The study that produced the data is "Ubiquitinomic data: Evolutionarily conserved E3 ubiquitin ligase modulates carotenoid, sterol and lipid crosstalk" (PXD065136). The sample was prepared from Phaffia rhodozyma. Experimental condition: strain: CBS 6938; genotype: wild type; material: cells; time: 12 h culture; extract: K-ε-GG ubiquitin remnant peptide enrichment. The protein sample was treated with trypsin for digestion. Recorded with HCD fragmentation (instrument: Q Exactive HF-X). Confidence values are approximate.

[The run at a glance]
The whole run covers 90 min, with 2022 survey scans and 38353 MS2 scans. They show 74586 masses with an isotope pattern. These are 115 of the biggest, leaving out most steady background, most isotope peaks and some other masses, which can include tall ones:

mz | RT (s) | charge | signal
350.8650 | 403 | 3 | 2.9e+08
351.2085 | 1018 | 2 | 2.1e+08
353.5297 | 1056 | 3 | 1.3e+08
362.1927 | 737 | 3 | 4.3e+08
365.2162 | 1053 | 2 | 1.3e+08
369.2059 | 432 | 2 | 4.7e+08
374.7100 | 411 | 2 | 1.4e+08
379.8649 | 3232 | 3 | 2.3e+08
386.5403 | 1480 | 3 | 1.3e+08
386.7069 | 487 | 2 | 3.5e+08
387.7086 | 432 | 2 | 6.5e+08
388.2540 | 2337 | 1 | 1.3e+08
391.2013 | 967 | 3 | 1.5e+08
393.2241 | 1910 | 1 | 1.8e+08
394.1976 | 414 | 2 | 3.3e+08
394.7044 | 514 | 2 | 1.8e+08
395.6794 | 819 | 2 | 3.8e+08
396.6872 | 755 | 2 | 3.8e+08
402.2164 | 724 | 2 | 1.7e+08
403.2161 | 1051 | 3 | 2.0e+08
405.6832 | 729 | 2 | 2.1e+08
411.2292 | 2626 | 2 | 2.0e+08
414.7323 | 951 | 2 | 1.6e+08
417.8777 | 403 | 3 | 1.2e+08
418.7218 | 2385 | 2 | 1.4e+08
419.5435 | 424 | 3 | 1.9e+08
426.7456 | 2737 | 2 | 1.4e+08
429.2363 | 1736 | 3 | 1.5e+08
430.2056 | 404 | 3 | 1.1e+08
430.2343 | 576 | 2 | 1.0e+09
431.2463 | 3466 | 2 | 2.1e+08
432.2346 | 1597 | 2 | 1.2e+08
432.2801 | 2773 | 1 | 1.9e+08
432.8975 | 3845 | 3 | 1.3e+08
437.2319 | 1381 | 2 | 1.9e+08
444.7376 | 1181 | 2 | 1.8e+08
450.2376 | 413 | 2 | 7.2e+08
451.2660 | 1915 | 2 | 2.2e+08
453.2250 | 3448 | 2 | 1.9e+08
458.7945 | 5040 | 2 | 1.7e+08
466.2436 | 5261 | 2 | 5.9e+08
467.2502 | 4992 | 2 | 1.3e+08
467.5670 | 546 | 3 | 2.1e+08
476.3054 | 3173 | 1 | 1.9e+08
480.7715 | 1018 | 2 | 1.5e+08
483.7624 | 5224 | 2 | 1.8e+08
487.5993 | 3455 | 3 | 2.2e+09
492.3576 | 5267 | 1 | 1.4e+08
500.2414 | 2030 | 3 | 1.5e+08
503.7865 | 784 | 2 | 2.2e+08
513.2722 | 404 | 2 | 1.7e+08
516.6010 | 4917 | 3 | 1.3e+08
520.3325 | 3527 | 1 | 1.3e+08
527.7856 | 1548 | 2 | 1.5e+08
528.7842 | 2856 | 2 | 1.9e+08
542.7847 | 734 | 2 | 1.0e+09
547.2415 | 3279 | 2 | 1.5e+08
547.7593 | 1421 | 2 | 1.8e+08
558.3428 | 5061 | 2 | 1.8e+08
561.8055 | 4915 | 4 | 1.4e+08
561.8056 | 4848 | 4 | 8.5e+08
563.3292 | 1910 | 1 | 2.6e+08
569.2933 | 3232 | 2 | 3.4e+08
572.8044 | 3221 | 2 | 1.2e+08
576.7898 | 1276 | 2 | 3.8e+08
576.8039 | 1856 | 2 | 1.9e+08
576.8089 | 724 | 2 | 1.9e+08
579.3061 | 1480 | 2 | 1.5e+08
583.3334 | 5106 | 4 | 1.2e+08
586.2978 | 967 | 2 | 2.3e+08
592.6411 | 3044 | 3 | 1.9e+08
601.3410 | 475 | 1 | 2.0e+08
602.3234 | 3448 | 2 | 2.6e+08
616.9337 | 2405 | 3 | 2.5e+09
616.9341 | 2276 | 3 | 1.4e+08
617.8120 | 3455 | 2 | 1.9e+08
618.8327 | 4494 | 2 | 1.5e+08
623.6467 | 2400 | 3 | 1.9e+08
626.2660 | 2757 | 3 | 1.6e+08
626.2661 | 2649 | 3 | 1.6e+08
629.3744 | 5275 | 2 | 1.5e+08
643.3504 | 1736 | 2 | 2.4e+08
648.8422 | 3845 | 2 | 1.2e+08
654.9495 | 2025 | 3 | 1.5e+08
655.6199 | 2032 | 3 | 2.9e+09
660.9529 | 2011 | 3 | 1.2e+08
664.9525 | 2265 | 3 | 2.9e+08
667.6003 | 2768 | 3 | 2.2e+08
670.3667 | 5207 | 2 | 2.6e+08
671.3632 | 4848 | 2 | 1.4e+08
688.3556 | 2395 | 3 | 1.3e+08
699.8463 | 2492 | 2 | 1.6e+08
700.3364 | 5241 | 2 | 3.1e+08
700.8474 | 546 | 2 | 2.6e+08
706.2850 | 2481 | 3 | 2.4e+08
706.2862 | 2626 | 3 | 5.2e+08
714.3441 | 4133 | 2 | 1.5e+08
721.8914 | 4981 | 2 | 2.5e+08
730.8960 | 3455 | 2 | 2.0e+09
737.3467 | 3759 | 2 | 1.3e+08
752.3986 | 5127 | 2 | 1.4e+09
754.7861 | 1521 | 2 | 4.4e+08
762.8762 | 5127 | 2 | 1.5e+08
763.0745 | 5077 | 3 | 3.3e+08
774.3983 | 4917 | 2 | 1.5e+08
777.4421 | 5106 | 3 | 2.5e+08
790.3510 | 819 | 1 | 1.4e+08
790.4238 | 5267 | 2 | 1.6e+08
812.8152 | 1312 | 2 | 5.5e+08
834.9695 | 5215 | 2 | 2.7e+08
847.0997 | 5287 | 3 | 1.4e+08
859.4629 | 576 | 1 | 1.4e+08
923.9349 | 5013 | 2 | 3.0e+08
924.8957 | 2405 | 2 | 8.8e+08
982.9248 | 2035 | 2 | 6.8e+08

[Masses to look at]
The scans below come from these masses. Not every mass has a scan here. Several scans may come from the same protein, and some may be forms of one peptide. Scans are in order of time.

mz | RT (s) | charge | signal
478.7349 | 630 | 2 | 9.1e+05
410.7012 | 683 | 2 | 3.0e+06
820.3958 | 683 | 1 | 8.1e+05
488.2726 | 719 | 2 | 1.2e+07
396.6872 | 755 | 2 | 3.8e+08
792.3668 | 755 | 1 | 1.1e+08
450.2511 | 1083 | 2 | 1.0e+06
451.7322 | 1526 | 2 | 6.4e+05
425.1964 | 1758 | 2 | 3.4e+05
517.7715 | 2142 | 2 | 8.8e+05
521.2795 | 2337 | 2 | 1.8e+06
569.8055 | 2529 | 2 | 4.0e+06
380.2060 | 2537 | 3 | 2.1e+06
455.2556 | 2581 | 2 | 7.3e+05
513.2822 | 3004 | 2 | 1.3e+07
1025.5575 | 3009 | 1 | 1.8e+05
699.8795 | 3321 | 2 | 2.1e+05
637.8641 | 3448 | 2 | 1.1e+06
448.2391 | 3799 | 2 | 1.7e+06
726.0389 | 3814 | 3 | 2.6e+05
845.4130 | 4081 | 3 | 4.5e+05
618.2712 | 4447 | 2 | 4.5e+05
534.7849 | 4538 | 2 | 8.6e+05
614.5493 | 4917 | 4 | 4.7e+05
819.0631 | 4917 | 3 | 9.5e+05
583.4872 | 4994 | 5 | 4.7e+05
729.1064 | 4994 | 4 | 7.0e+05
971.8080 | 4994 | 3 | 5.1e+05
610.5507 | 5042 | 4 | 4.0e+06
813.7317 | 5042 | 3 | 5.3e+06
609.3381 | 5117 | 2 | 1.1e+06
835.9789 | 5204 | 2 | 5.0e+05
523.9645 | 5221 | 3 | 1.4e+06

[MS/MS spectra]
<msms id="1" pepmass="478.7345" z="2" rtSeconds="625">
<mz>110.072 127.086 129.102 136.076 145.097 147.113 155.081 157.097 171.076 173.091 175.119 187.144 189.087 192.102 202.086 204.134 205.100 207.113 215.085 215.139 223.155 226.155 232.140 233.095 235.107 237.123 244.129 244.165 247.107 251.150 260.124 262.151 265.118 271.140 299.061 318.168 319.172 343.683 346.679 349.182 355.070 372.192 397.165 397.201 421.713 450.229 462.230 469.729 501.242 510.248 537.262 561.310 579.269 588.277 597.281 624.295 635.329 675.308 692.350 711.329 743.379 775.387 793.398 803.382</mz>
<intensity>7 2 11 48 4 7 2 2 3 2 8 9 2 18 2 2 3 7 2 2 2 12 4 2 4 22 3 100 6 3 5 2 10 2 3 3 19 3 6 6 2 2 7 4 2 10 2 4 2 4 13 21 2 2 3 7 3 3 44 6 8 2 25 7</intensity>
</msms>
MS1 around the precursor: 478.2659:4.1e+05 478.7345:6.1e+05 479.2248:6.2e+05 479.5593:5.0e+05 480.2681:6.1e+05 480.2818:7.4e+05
Best match: YTMK[GG]SGR
Confidence in the match: 0.99
Peak assignments:
ion	m/z
Y immonium	136.08
y1	175.12
int TM-CO	205.10
int TM-H2O	215.09
y2	232.14
int TM	233.10
a2	237.12
b2-H2O	247.11
b2	265.12
y3	319.17
y5++	346.68
y6++	397.20
prec-H2O++	469.73
y4	561.31
y5	692.35
y6-H2O	775.39
y6	793.40

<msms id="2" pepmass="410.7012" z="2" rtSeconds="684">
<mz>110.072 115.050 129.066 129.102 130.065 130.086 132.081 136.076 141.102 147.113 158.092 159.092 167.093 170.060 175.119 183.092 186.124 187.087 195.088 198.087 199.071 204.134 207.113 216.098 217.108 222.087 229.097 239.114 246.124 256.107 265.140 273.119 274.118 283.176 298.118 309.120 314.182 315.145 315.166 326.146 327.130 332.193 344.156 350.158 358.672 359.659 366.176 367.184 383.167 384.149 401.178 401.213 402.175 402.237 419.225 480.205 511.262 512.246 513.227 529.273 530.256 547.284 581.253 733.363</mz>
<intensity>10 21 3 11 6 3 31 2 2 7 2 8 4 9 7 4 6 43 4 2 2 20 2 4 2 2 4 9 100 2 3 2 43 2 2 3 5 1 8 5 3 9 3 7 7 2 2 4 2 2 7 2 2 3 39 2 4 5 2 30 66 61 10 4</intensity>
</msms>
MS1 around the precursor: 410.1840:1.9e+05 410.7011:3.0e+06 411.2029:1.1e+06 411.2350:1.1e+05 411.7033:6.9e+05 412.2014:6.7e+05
Best match: SWQSQGK
Confidence in the match: 0.99
Peak assignments:
ion	m/z
y1-H2O	129.10
y1-NH3	130.09
y1	147.11
W immonium	159.09
y2-H2O	186.12
int QS-H2O	198.09
y2	204.13
int QS	216.10
a2	246.12
b2-H2O	256.11
y5-H2O++	265.14
int SQG	273.12
b2	274.12
y3-H2O	314.18
int WQ	315.15
y3-NH3	315.17
int QSQ-H2O	326.15
y3	332.19
int QSQ	344.16
y6-NH3++	358.67
y6++	367.18
int QSQG	401.18
y4-H2O	401.21
b3	402.18
y4	419.23
y5-H2O	529.27
y5-NH3	530.26
y5	547.28
y6	733.36

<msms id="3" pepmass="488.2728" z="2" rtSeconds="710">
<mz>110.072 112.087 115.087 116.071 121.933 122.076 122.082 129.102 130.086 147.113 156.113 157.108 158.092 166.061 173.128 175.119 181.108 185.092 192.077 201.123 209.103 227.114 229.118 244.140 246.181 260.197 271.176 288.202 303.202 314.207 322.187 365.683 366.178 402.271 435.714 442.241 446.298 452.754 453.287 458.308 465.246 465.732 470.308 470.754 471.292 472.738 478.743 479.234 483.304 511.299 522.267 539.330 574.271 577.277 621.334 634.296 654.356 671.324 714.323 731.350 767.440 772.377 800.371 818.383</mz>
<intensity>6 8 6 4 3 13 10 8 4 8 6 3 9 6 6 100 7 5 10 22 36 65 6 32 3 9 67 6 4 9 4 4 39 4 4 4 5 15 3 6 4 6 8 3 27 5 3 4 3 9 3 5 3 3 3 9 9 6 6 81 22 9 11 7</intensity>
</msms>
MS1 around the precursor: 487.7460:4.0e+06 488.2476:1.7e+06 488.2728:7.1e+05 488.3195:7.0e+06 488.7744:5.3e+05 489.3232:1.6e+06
Best match: AHLDHVGVK
Confidence in the match: 0.99
Peak assignments:
ion	m/z
H immonium	110.07
y1-H2O	129.10
y1-NH3	130.09
y1	147.11
a2	181.11
b2	209.10
y2	246.18
y3	303.20
b3	322.19
b7++	365.68
y4	402.27
y8++	452.75
y5	539.33
b5	574.27
y6	654.36
y7	767.44

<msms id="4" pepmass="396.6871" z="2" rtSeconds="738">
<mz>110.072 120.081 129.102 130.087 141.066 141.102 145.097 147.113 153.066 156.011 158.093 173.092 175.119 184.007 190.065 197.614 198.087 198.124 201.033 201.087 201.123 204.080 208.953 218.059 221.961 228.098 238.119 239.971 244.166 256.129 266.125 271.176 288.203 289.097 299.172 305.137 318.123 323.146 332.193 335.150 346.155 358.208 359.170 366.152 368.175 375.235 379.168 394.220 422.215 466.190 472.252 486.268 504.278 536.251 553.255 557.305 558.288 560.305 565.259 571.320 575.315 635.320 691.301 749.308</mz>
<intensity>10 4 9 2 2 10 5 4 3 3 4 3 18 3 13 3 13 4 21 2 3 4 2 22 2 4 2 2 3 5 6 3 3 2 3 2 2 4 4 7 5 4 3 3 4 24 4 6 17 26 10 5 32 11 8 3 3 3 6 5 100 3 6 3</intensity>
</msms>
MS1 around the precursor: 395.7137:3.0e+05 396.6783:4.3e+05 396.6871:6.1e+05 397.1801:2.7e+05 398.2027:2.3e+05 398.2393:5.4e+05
Best match: GC[Carbamidomethyl]AESLR
Confidence in the match: 0.99
Peak assignments:
ion	m/z
y1-NH3	158.09
int AE-CO	173.09
y1	175.12
a2	190.07
int AE	201.09
int SL	201.12
b2	218.06
y2-NH3	271.18
y2	288.20
b3	289.10
y3-NH3	358.21
y6-H2O++	359.17
y6++	368.18
y3	375.24
y4-H2O	486.27
y4	504.28
y5-H2O	557.31
y5-NH3	558.29
y5	575.32

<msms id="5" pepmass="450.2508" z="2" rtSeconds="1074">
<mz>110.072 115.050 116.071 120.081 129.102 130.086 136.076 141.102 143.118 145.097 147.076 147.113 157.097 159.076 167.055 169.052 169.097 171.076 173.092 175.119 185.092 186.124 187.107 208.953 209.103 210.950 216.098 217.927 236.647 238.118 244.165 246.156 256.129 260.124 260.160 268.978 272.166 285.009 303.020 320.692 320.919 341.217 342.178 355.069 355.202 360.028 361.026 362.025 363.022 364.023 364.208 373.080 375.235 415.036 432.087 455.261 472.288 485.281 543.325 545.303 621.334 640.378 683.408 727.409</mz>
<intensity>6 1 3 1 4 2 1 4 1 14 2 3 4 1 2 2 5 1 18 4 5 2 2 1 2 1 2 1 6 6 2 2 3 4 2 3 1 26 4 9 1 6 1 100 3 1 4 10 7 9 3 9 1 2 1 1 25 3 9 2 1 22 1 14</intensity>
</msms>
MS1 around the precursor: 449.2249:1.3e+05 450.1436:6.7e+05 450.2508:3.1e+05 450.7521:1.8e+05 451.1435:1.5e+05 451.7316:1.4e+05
Best match: TASPAPISR
Confidence in the match: 0.99
Peak assignments:
ion	m/z
a2	145.10
b2	173.09
y1	175.12
y4++	236.65
int ASP-H2O	238.12
int ASP	256.13
b3	260.12
y5++	272.17
y6++	320.69
y7-H2O++	355.20
y7++	364.21
y3	375.24
y4-NH3	455.26
y4	472.29
y5	543.33
y6	640.38
y7	727.41

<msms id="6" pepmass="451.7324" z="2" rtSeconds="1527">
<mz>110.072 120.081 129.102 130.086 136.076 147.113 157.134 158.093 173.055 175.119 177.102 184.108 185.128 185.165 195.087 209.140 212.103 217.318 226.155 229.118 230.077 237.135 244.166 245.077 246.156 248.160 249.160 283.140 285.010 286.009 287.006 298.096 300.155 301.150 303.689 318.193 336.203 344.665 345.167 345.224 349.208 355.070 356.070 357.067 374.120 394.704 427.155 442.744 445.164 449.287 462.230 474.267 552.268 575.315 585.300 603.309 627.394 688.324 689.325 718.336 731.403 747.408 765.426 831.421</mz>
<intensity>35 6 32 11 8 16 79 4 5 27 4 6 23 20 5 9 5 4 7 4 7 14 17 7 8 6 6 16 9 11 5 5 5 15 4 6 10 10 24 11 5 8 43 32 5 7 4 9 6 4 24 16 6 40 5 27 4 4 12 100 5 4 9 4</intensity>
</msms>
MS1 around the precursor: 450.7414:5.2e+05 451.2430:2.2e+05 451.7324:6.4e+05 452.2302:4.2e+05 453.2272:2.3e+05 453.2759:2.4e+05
Best match: ALDEEVAR
Confidence in the match: 0.99
Peak assignments:
ion	m/z
a2	157.13
y1-NH3	158.09
y1	175.12
b2	185.13
y2	246.16
b3	300.16
y3	345.22
int DEE	374.12
y4	474.27
y5-H2O	585.30
y5	603.31
y6	718.34
y7	831.42

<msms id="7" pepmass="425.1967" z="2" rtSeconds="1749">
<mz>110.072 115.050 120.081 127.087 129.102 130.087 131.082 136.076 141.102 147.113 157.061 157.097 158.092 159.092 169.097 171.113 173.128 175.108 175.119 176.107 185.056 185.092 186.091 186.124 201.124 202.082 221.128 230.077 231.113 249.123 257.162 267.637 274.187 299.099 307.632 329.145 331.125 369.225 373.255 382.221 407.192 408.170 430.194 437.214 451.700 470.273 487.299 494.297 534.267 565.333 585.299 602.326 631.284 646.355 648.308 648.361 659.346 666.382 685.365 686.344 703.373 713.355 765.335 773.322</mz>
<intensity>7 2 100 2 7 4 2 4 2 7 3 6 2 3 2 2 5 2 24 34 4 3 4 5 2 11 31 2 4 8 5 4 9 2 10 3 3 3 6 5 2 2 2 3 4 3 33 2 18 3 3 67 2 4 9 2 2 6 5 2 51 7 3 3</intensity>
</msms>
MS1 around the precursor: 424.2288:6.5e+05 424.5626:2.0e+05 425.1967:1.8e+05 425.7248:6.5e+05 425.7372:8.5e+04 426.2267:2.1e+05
Best match: SNNPFDR
Confidence in the match: 0.55
Alternatives: something unlisted (prob. 0.45)
Peak assignments:
ion	m/z
F immonium	120.08
y1-NH3	158.09
y1	175.12
b2-NH3	185.06
b2	202.08
y4++	267.64
b3-NH3	299.10
y3	437.21
y4	534.27
y5-NH3	631.28
y5	648.31

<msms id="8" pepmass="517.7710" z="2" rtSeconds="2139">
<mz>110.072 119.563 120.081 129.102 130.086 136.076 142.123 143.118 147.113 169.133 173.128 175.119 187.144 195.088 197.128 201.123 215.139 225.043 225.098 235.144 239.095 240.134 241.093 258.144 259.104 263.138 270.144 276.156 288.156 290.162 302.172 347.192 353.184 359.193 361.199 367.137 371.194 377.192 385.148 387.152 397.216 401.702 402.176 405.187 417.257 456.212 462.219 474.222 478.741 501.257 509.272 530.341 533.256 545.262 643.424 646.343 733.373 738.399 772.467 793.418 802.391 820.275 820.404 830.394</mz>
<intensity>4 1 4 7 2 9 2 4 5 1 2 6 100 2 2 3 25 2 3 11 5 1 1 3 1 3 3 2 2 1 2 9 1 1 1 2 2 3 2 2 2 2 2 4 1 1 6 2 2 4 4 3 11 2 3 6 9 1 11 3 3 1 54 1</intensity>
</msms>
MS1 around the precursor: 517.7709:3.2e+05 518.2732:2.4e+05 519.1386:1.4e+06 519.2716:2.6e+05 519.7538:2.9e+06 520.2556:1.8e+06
Best match: TLSSIADAEK
Confidence in the match: 0.99
Peak assignments:
ion	m/z
y1-H2O	129.10
y1-NH3	130.09
y1	147.11
int LS-CO	173.13
a2	187.14
b2-H2O	197.13
int LS	201.12
b2	215.14
y2-H2O	258.14
int LSS-H2O	270.14
y2	276.16
int LSS	288.16
b3	302.17
y3	347.19
int SSIA	359.19
b4-H2O	371.19
int ADAE	387.15
y8-H2O++	401.70
y4	462.22
y5	533.26
y6	646.34
y7	733.37
y8-H2O	802.39
y8	820.40

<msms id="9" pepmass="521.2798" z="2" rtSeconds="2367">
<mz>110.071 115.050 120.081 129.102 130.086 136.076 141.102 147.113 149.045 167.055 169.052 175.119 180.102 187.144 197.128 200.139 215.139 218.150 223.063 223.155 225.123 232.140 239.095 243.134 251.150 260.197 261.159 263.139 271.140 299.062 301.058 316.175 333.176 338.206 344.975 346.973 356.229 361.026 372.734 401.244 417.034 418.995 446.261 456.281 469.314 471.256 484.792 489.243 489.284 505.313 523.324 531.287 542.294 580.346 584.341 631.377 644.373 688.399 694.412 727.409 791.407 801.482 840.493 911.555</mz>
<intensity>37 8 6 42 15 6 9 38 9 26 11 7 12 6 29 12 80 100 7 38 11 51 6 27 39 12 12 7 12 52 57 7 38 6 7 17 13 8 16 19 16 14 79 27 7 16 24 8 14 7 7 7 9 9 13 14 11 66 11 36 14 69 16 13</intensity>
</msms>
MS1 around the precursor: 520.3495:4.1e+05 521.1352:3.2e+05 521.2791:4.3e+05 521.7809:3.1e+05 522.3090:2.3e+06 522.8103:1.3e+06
Best match: HLM[Oxidation]LLADGR
Confidence in the match: 0.90
Peak assignments:
ion	m/z
H immonium	110.07
y1	175.12
a2	223.16
y2	232.14
b2	251.15
y5	531.29
y6	644.37
y7-CH4SO	727.41
y7	791.41
y8-CH4SO	840.49

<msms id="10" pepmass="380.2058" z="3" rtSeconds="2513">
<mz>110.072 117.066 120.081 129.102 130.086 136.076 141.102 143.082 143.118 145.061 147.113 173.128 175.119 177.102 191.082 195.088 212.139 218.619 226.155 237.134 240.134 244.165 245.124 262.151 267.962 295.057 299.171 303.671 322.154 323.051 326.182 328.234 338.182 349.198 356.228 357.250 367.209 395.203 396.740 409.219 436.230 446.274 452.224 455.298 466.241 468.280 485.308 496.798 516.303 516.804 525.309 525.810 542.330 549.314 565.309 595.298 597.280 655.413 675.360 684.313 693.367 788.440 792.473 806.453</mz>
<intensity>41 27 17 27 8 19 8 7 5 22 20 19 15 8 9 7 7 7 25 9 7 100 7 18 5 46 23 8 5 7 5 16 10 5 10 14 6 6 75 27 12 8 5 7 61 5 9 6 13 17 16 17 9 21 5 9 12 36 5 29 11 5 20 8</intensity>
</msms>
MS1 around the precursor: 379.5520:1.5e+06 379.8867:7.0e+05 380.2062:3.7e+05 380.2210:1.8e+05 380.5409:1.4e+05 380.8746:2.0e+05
Best match: K[GG]IVSMGFSR
Confidence in the match: 0.99
Peak assignments:
ion	m/z
F immonium	120.08
y1	175.12
y2-NH3	245.12
y2	262.15
a2	328.23
b2	356.23
y3	409.22
b3	455.30
y4	466.24
b4	542.33
y5	597.28
y6	684.31

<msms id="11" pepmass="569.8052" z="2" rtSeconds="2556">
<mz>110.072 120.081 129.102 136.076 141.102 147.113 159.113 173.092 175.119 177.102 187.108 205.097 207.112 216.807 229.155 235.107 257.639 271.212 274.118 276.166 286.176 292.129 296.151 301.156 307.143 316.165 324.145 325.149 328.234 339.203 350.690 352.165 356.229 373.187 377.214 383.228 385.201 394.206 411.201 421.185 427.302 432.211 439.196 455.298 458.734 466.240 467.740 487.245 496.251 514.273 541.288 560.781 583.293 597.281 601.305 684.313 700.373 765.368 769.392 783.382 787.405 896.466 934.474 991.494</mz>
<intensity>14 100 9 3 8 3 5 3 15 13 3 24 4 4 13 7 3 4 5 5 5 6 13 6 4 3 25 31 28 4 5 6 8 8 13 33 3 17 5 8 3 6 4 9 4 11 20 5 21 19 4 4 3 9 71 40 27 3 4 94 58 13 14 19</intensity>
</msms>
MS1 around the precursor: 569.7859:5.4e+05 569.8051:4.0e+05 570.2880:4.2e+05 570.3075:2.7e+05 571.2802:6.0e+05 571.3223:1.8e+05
Same neutral mass as scan 10, at another charge. Recurring here: that scan's b2, b3, y1, y4, y5 and y6.
Best match: K[GG]IVSMGFSR
Confidence in the match: 0.99
Peak assignments:
ion	m/z
F immonium	120.08
y1	175.12
int GFS-H2O	274.12
int GFS	292.13
a2	328.23
b2-NH3	339.20
b2	356.23
a3	427.30
b3	455.30
y4	466.24
y5	597.28
y6	684.31
y7-H2O	765.37
y7	783.38
y8	896.47
Probable co-eluting peptide: FGFSVSHTTR (2+), giving b2 205.10, y2 276.17, b3 352.17, y3 377.21, b4 439.20, y4 514.27, y5 601.31, y6 700.37, y7 787.41, y8 934.47, y9 991.49

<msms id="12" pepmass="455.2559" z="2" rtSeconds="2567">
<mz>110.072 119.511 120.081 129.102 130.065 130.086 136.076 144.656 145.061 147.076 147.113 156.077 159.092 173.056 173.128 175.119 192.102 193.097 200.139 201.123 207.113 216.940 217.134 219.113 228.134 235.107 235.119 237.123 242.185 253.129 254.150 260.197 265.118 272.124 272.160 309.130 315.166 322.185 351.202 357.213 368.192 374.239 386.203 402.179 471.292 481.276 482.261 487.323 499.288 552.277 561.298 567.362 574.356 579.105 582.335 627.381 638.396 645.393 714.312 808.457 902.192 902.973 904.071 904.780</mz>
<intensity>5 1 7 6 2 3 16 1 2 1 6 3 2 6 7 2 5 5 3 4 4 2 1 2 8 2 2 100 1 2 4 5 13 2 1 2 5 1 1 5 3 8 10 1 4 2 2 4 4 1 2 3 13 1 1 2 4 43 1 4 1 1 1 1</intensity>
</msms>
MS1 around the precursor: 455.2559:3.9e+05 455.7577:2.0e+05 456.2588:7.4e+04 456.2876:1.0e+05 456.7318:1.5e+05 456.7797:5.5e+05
Best match: TYASINIK
Confidence in the match: 0.99
Peak assignments:
ion	m/z
y1-H2O	129.10
y1-NH3	130.09
Y immonium	136.08
y1	147.11
int SI-CO	173.13
int IN-CO	200.14
int SI	201.12
int YA-CO	207.11
int IN	228.13
int YA	235.11
a2	237.12
y2-H2O	242.19
int ASI-H2O	254.15
y2	260.20
b2	265.12
int ASI	272.16
int SIN	315.17
y3-NH3	357.21
y3	374.24
int ASIN	386.20
y4	487.32
y5	574.36
y6-H2O	627.38
y6	645.39
y7	808.46

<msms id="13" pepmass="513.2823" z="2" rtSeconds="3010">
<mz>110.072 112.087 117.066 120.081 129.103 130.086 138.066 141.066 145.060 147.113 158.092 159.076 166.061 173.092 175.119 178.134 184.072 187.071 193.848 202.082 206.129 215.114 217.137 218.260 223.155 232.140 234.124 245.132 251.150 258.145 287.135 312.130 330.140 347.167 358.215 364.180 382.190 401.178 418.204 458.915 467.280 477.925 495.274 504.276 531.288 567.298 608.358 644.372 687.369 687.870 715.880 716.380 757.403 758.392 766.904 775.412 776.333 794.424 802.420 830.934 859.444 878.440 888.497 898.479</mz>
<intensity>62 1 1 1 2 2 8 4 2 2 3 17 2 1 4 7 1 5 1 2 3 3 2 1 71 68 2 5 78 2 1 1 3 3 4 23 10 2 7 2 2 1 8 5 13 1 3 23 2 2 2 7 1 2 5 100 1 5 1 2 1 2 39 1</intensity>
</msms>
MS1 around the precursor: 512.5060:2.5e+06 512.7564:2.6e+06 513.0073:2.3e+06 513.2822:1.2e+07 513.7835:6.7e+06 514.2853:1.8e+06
Compared with scan 9, the neutral mass is about 16.00 Da lighter. The peaks in common include scan 9's b2, y1, y2, y5 and y6. Shifted by that mass: scan 9's y7 to 775.41.
Best match: HLMLLADGR
Confidence in the match: 0.99
Peak assignments:
ion	m/z
H immonium	110.07
R-NH3 immonium	112.09
y1-NH3	158.09
int AD-CO	159.08
y1	175.12
int AD	187.07
y2-NH3	215.11
int LM-CO	217.14
a2	223.16
y2	232.14
int LM	245.13
b2	251.15
y3-NH3	330.14
y3	347.17
int LML	358.22
b3-H2O	364.18
b3	382.19
y4-NH3	401.18
y4	418.20
a4	467.28
b4	495.27
prec-H2O++	504.28
y5	531.29
b5	608.36
y6	644.37
y7-H2O	757.40
y7-NH3	758.39
y7	775.41
b7	794.42
y8	888.50

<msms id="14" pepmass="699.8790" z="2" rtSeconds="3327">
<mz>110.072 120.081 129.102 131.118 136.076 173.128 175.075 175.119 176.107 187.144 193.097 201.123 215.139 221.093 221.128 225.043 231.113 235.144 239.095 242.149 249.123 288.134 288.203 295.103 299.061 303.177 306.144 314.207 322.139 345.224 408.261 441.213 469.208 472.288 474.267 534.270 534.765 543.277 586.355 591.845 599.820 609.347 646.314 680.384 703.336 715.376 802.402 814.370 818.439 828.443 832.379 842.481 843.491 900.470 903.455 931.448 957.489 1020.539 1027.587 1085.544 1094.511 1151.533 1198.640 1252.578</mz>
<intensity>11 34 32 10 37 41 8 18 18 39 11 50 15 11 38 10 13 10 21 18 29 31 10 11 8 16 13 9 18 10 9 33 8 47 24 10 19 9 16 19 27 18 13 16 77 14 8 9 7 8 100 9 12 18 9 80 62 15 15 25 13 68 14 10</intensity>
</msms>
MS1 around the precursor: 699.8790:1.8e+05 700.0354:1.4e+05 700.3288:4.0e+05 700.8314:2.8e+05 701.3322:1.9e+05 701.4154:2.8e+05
Best match: SILQGGYAHPLSR
Confidence in the match: 0.99
Peak assignments:
ion	m/z
H immonium	110.07
Y immonium	136.08
a2	173.13
y1	175.12
b2	201.12
b3	314.21
y4	472.29
y10-H2O++	534.27
y10-NH3++	534.77
y10++	543.28
y11++	599.82
y5	609.35
y6	680.38
y8	900.47
y9	957.49
y10	1085.54
y11	1198.64

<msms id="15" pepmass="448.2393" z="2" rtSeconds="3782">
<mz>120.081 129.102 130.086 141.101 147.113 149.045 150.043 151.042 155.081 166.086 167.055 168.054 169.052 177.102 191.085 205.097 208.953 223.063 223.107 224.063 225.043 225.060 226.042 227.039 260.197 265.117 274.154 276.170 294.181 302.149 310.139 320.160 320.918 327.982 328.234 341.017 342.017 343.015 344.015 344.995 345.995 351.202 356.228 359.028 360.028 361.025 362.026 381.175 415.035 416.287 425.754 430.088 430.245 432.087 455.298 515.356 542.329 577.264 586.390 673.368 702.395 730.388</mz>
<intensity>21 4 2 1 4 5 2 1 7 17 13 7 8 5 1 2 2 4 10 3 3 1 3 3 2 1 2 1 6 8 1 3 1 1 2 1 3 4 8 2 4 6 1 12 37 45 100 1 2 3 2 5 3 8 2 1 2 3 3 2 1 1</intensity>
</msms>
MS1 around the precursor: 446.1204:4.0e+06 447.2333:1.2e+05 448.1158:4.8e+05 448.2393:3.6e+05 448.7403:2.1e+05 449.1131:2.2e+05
Relative to scan 10, the neutral mass is about 243.13 Da lighter. Shared peaks include scan 10's b2, b3 and b4. Shifted by that mass: scan 10's y3 to 166.09 (y1 here), y4 to 223.11 (y2 here).
Best match: K[GG]IVSMGF
Confidence in the match: 0.65
Alternatives: something unlisted (prob. 0.35)
Peak assignments:
ion	m/z
F immonium	120.08
y1	166.09
y2-H2O	205.10
y2	223.11
a2	328.23
b2	356.23
b3	455.30
b4	542.33
b5	673.37
a6	702.40
b6	730.39

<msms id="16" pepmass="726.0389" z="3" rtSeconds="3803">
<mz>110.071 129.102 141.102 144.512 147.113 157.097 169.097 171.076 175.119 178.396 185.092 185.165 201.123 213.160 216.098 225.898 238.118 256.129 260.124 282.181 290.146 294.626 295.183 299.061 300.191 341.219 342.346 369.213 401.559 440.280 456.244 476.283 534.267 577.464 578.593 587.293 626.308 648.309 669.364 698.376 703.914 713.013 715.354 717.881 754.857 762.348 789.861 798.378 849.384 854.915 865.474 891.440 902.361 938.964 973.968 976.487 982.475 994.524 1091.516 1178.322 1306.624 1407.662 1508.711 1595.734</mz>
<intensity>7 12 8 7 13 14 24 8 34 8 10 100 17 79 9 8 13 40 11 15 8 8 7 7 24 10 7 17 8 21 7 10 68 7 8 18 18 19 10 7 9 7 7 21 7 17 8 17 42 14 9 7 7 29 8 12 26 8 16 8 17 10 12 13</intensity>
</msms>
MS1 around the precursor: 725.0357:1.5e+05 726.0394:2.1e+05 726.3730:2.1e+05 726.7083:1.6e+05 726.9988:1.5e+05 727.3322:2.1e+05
Best match: VLSPALSTTSQK[GG]SNNPFDR
Confidence in the match: 0.99
Peak assignments:
ion	m/z
int PA-CO	141.10
int SP-CO	157.10
int PA	169.10
y1	175.12
int SP	185.09
a2	185.17
int LS	201.12
b2	213.16
int SQ	216.10
int SPA-H2O	238.12
int SPA	256.13
b3-H2O	282.18
y2	290.15
b3	300.19
int LSPA	369.21
y4	534.27
y16+++	626.31
y5	648.31
y12++	754.86
y6	762.35
y13-NH3++	789.86
y13++	798.38
y7	849.38
y14++	854.92
y16++	938.96
y17-NH3++	973.97
y17++	982.48
y8	1091.52
y10	1306.62
y11	1407.66
y12	1508.71
y13	1595.73

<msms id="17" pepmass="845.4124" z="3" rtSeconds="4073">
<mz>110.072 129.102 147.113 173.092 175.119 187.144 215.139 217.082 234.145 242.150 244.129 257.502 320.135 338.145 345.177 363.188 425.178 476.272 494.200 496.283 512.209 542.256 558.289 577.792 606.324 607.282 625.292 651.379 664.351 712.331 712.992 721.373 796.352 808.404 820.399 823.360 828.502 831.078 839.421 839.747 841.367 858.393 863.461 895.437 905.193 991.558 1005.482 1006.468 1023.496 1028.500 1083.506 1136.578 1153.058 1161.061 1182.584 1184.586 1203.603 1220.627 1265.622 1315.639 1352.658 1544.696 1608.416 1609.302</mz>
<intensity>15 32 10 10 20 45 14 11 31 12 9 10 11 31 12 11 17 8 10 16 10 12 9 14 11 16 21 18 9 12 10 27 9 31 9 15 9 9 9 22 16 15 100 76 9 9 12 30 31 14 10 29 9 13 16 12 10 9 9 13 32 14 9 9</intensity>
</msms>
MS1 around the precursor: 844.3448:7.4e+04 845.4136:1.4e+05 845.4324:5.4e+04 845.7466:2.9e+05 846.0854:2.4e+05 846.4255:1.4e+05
Best match: AEHSSLSEK[GG]VSELQSSGSTLESK
Confidence in the match: 0.99
Peak assignments:
ion	m/z
H immonium	110.07
y1-H2O	129.10
y1	147.11
a2	173.09
int TL-CO	187.14
int TL	215.14
int SE	217.08
y2	234.15
int LQ	242.15
b3-H2O	320.14
b3	338.15
y3-H2O	345.18
y3	363.19
b4	425.18
y4	476.27
b5-H2O	494.20
b5	512.21
b9++	542.26
int SEK[GG]V	558.29
b6-H2O	607.28
b6	625.29
y6	664.35
b7	712.33
y7	721.37
y8	808.40
b14++	820.40
b8-H2O	823.36
b8	841.37
y9	895.44
y10-H2O	1005.48
y10-NH3	1006.47
y10	1023.50
b9	1083.51
y11	1136.58
b10	1182.58
y12	1265.62
y13	1352.66

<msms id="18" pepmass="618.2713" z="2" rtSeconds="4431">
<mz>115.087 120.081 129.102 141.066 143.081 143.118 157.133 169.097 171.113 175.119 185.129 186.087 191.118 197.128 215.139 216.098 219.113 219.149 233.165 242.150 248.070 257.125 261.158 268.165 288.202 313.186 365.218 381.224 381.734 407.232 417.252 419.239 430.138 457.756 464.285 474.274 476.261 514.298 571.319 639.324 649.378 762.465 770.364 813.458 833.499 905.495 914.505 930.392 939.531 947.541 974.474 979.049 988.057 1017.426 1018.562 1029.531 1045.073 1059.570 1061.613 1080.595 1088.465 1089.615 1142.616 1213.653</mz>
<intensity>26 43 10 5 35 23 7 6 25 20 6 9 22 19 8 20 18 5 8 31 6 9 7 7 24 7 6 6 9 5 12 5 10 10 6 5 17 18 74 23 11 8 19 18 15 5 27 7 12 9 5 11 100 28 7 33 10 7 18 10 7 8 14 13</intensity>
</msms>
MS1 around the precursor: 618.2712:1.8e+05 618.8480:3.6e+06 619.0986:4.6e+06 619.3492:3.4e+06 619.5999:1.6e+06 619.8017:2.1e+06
Best match: FASC[Carbamidomethyl]MYGPFR
Confidence in the match: 0.99
Peak assignments:
ion	m/z
F immonium	120.08
y1	175.12
a2	191.12
b2	219.11
y3	419.24
y4	476.26
y5	639.32
y6	770.36
y7	930.39
y8	1017.43
y9	1088.47

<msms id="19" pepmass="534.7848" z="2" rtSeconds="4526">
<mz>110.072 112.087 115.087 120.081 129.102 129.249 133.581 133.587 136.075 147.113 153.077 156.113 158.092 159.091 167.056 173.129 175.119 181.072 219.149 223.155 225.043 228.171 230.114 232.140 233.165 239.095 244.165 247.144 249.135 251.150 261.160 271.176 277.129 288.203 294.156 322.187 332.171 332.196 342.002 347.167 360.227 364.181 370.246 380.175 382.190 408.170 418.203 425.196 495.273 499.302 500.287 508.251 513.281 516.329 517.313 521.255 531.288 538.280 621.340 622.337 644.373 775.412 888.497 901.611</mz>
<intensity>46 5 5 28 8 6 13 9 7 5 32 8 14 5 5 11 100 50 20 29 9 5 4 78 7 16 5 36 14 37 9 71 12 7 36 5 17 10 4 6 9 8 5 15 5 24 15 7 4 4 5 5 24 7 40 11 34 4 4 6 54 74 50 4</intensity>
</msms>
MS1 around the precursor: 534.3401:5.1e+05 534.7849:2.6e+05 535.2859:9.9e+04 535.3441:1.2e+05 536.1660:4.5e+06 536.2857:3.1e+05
Against scan 13, the neutral mass is about 43.01 Da heavier. Shared peaks include that scan's y1, y2, y3, y4, y5, y6, y7 and y8. Shifted by that mass: scan 13's b2 to 294.16, b3 to 425.20, b4 to 538.28.
Best match: [Carbamyl]-HLMLLADGR
Confidence in the match: 0.90
Peak assignments:
ion	m/z
H immonium	110.07
R-NH3 immonium	112.09
a1	153.08
y1-NH3	158.09
y1	175.12
b1	181.07
y2	232.14
b2	294.16
y3	347.17
y4	418.20
b3	425.20
y5-H2O	513.28
y5	531.29
b4	538.28
y6	644.37
y7	775.41
y8	888.50

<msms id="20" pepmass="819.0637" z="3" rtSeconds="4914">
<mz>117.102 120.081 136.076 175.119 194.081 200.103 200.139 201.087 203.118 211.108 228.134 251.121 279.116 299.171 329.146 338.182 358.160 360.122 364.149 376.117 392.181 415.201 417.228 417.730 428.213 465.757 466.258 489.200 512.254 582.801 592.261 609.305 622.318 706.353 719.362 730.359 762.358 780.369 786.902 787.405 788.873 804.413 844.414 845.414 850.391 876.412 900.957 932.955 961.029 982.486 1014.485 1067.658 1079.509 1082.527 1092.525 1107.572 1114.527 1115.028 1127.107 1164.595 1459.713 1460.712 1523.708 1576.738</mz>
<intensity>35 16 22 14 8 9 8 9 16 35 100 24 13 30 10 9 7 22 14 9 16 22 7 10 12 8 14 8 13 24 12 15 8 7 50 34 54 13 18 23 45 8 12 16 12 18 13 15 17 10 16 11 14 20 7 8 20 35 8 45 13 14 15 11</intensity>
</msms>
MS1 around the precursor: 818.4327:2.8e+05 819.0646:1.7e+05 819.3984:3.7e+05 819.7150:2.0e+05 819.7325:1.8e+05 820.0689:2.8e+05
Best match: VQAEYLDLPM[Oxidation]DGPYKPFHYR
Confidence in the match: 0.99
Peak assignments:
ion	m/z
F immonium	120.08
Y immonium	136.08
y1	175.12
int QA	200.10
a2	200.14
int AE	201.09
b2-NH3	211.11
b2	228.13
b3	299.17
int QAE	329.15
y2	338.18
int PM[Oxidation]D	360.12
int AEY	364.15
int YLD	392.18
b4	428.21
y9++	582.80
y5	719.36
y12-CH4SO++	730.36
y12++	762.36
y14-CH4SO++	844.41
y14++	876.41
y15-CH4SO++	900.96
y15++	932.96
y16-CH4SO++	982.49
y16++	1014.49
y18-CH4SO++	1082.53
y8	1107.57
y18++	1114.53
y18++ M+1	1115.03
y9	1164.60
y12-CH4SO	1459.71
y12-CH4SO M+1	1460.71
y12	1523.71

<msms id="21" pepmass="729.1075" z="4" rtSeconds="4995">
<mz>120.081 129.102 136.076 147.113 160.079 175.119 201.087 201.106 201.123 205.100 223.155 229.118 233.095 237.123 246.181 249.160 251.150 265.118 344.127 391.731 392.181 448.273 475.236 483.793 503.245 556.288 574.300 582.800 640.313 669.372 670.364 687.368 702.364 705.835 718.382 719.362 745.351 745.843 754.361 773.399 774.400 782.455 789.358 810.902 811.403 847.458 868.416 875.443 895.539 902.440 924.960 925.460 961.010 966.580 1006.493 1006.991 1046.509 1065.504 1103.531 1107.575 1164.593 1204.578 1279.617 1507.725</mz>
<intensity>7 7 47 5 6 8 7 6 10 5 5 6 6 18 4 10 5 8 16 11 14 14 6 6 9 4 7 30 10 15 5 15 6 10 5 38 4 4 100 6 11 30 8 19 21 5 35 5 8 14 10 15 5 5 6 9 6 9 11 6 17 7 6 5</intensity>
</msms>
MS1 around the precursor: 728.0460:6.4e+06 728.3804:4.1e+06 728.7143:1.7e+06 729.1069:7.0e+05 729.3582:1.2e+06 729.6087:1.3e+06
Compared with scan 20, the neutral mass is about 458.23 Da heavier. Shared peaks include scan 20's y1, y5, y8, y9 and y9++.
Best match: MTK[GG]VQAEYLDLPMDGPYKPFHYR
Confidence in the match: 0.99
Peak assignments:
ion	m/z
F immonium	120.08
Y immonium	136.08
y1	175.12
int AE	201.09
a2	205.10
b3-H2O++	229.12
b2	233.10
int PMD	344.13
int YLD	392.18
b3	475.24
y12+++	503.25
b4-H2O	556.29
b4	574.30
y9++	582.80
y10++	640.31
b5	702.36
y11++	705.84
y5	719.36
y12-H2O++	745.35
y12-NH3++	745.84
y12++	754.36
b6	773.40
y13++	810.90
y13++ M+1	811.40
y6	847.46
y14++	868.42
b7	902.44
y15++	924.96
y15++ M+1	925.46
y16++	1006.49
y16++ M+1	1006.99
b8	1065.50
y8	1107.58
y9	1164.59
y10	1279.62
y12	1507.73

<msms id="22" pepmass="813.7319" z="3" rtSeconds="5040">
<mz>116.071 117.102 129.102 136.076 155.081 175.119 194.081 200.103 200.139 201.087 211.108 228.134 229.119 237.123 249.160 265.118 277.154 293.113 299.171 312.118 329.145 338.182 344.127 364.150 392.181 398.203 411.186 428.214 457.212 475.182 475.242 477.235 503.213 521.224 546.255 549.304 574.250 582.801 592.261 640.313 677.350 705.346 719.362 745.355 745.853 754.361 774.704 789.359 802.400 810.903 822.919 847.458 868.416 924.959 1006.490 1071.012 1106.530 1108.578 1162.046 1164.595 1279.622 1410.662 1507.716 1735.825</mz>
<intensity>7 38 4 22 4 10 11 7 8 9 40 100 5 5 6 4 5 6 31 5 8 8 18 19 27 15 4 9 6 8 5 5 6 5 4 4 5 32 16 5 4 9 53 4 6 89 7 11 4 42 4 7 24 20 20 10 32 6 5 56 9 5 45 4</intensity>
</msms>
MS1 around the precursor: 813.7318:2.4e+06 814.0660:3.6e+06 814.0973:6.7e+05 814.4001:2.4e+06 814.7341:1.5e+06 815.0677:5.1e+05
Compared with scan 20, the neutral mass is about 16.00 Da lighter. Shared peaks include scan 20's b2, b3, b4, y1, y2, y5, y9 and y9++. Shifted by that mass, divided by the ion's charge: that scan's y12 to 1507.72, y12++ to 754.36, y14++ to 868.42, y15++ to 924.96, y16++ to 1006.49.
Best match: VQAEYLDLPMDGPYKPFHYR
Confidence in the match: 0.99
Peak assignments:
ion	m/z
Y immonium	136.08
int GP	155.08
y1	175.12
int QA	200.10
a2	200.14
int AE	201.09
b2-NH3	211.11
b2	228.13
int LD	229.12
int YL-CO	249.16
int EY-CO	265.12
int YL	277.15
int EY	293.11
b3	299.17
int QAE	329.15
y2	338.18
int PMD	344.13
int AEY	364.15
int YLD	392.18
b4-NH3	411.19
b4	428.21
int DLPM	457.21
y3	475.24
int AEYL	477.24
int EYLD	521.22
b5-NH3	574.25
y9++	582.80
y10++	640.31
y5	719.36
y12-H2O++	745.36
y12-NH3++	745.85
y12++	754.36
y13++	810.90
y6	847.46
y14++	868.42
y15++	924.96
y16++	1006.49
y17++	1071.01
y18++	1106.53
y19-NH3++	1162.05
y9	1164.60
y10	1279.62
y11	1410.66
y12	1507.72
y14	1735.83

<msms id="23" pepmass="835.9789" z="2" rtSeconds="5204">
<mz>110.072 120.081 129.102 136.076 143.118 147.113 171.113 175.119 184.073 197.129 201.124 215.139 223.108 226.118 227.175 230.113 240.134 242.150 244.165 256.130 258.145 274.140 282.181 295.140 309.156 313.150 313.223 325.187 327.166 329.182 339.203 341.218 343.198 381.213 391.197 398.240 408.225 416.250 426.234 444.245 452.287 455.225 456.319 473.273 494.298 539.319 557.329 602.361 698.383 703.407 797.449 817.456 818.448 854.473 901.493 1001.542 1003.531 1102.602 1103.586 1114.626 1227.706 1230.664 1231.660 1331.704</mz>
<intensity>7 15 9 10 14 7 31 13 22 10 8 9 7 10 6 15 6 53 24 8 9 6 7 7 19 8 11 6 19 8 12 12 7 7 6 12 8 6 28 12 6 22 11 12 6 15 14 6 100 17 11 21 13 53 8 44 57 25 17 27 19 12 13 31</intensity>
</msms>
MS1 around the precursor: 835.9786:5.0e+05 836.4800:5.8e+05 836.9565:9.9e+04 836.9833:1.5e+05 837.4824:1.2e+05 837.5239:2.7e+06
Best match: GLSSVILFGVPQTQPK
Confidence in the match: 0.99
Peak assignments:
ion	m/z
F immonium	120.08
y1-H2O	129.10
a2	143.12
y1	147.11
b2	171.11
int VP	197.13
int LS	201.12
int PQ	226.12
int IL	227.18
int QT	230.11
b3-H2O	240.13
y2	244.17
int SSV-H2O	256.13
b3	258.15
int SSV	274.14
int VPQ	325.19
b4-H2O	327.17
a5	416.25
b5-H2O	426.23
b5	444.25
int PQTQ	455.23
y4	473.27
b6-H2O	539.32
b6	557.33
y6	698.38
y7	797.45
y8	854.47
y9	1001.54
y10	1114.63
y11	1227.71

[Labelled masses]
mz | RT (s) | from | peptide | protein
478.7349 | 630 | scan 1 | YTMK[GG]SGR | adenosylhomocysteinase (A0A0F7SM14)
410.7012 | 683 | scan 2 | SWQSQGK | Delta-aminolevulinic acid dehydratase (A0A0F7SJ64)
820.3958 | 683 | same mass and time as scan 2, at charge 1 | SWQSQGK | Delta-aminolevulinic acid dehydratase (A0A0F7SJ64)
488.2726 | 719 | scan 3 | AHLDHVGVK | adenosylhomocysteinase (A0A0F7SM14)
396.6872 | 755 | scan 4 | GC[Carbamidomethyl]AESLR | adenosylhomocysteinase (A0A0F7SM14)
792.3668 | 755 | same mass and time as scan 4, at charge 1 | GC[Carbamidomethyl]AESLR | adenosylhomocysteinase (A0A0F7SM14)
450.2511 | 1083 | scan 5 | TASPAPISR | Synaptic vesicle protein EHS-1 and related EH domain proteins (A0A0F7SF04)
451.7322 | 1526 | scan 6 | ALDEEVAR | adenosylhomocysteinase (A0A0F7SM14)
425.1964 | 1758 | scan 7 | SNNPFDR (uncertain) | Synaptic vesicle protein EHS-1 and related EH domain proteins (A0A0F7SF04), if the peptide is right
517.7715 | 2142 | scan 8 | TLSSIADAEK | Synaptic vesicle protein EHS-1 and related EH domain proteins (A0A0F7SF04)
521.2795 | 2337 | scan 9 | HLM[Oxidation]LLADGR | adenosylhomocysteinase (A0A0F7SM14)
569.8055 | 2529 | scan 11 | K[GG]IVSMGFSR | Synaptic vesicle protein EHS-1 and related EH domain proteins (A0A0F7SF04)
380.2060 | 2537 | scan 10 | K[GG]IVSMGFSR | Synaptic vesicle protein EHS-1 and related EH domain proteins (A0A0F7SF04)
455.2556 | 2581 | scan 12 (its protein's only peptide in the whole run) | TYASINIK | Uncharacterized protein (A0A0F7SNL7) (rests on one peptide)
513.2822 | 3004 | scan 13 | HLMLLADGR | adenosylhomocysteinase (A0A0F7SM14)
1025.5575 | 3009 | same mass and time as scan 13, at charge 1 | HLMLLADGR | adenosylhomocysteinase (A0A0F7SM14)
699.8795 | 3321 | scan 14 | SILQGGYAHPLSR | Delta-aminolevulinic acid dehydratase (A0A0F7SJ64)
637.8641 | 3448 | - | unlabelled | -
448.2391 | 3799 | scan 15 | K[GG]IVSMGF (uncertain) | Synaptic vesicle protein EHS-1 and related EH domain proteins (A0A0F7SF04), if the peptide is right
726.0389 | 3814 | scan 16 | VLSPALSTTSQK[GG]SNNPFDR | Synaptic vesicle protein EHS-1 and related EH domain proteins (A0A0F7SF04)
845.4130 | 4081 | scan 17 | AEHSSLSEK[GG]VSELQSSGSTLESK | Synaptic vesicle protein EHS-1 and related EH domain proteins (A0A0F7SF04)
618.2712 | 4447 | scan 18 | FASC[Carbamidomethyl]MYGPFR | Delta-aminolevulinic acid dehydratase (A0A0F7SJ64)
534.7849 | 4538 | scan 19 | [Carbamyl]-HLMLLADGR | adenosylhomocysteinase (A0A0F7SM14)
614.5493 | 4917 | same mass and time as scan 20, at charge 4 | VQAEYLDLPM[Oxidation]DGPYKPFHYR | adenosylhomocysteinase (A0A0F7SM14)
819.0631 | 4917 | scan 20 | VQAEYLDLPM[Oxidation]DGPYKPFHYR | adenosylhomocysteinase (A0A0F7SM14)
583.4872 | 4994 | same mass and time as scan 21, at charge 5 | MTK[GG]VQAEYLDLPMDGPYKPFHYR | adenosylhomocysteinase (A0A0F7SM14)
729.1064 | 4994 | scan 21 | MTK[GG]VQAEYLDLPMDGPYKPFHYR | adenosylhomocysteinase (A0A0F7SM14)
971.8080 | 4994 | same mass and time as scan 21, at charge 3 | MTK[GG]VQAEYLDLPMDGPYKPFHYR | adenosylhomocysteinase (A0A0F7SM14)
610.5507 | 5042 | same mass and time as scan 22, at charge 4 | VQAEYLDLPMDGPYKPFHYR | adenosylhomocysteinase (A0A0F7SM14)
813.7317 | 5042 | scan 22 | VQAEYLDLPMDGPYKPFHYR | adenosylhomocysteinase (A0A0F7SM14)
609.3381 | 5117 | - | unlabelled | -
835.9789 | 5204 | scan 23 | GLSSVILFGVPQTQPK | Delta-aminolevulinic acid dehydratase (A0A0F7SJ64)
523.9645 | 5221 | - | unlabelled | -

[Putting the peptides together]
- Scans 1, 3, 4, 6, 9, 13, 19, 20, 21 and 22: 7 peptides of adenosylhomocysteinase (A0A0F7SM14, Phaffia rhodozyma). These scans cover residues 50-56, 151-166, 211-227 and 231-253 of its 254 residues.
- Scans 2, 14, 18 and 23: 4 peptides of Delta-aminolevulinic acid dehydratase (A0A0F7SJ64, Phaffia rhodozyma). These scans cover residues 5-24, 72-87 and 200-209 of its 331 residues.
- Scans 5, 8, 10, 11, 16 and 17: 5 peptides of Synaptic vesicle protein EHS-1 and related EH domain proteins (A0A0F7SF04, Phaffia rhodozyma). These scans cover residues 232-240, 533-555, 685-694, 729-747 and 1388-1396 of its 1421 residues. Scans 7 and 15 may belong here too.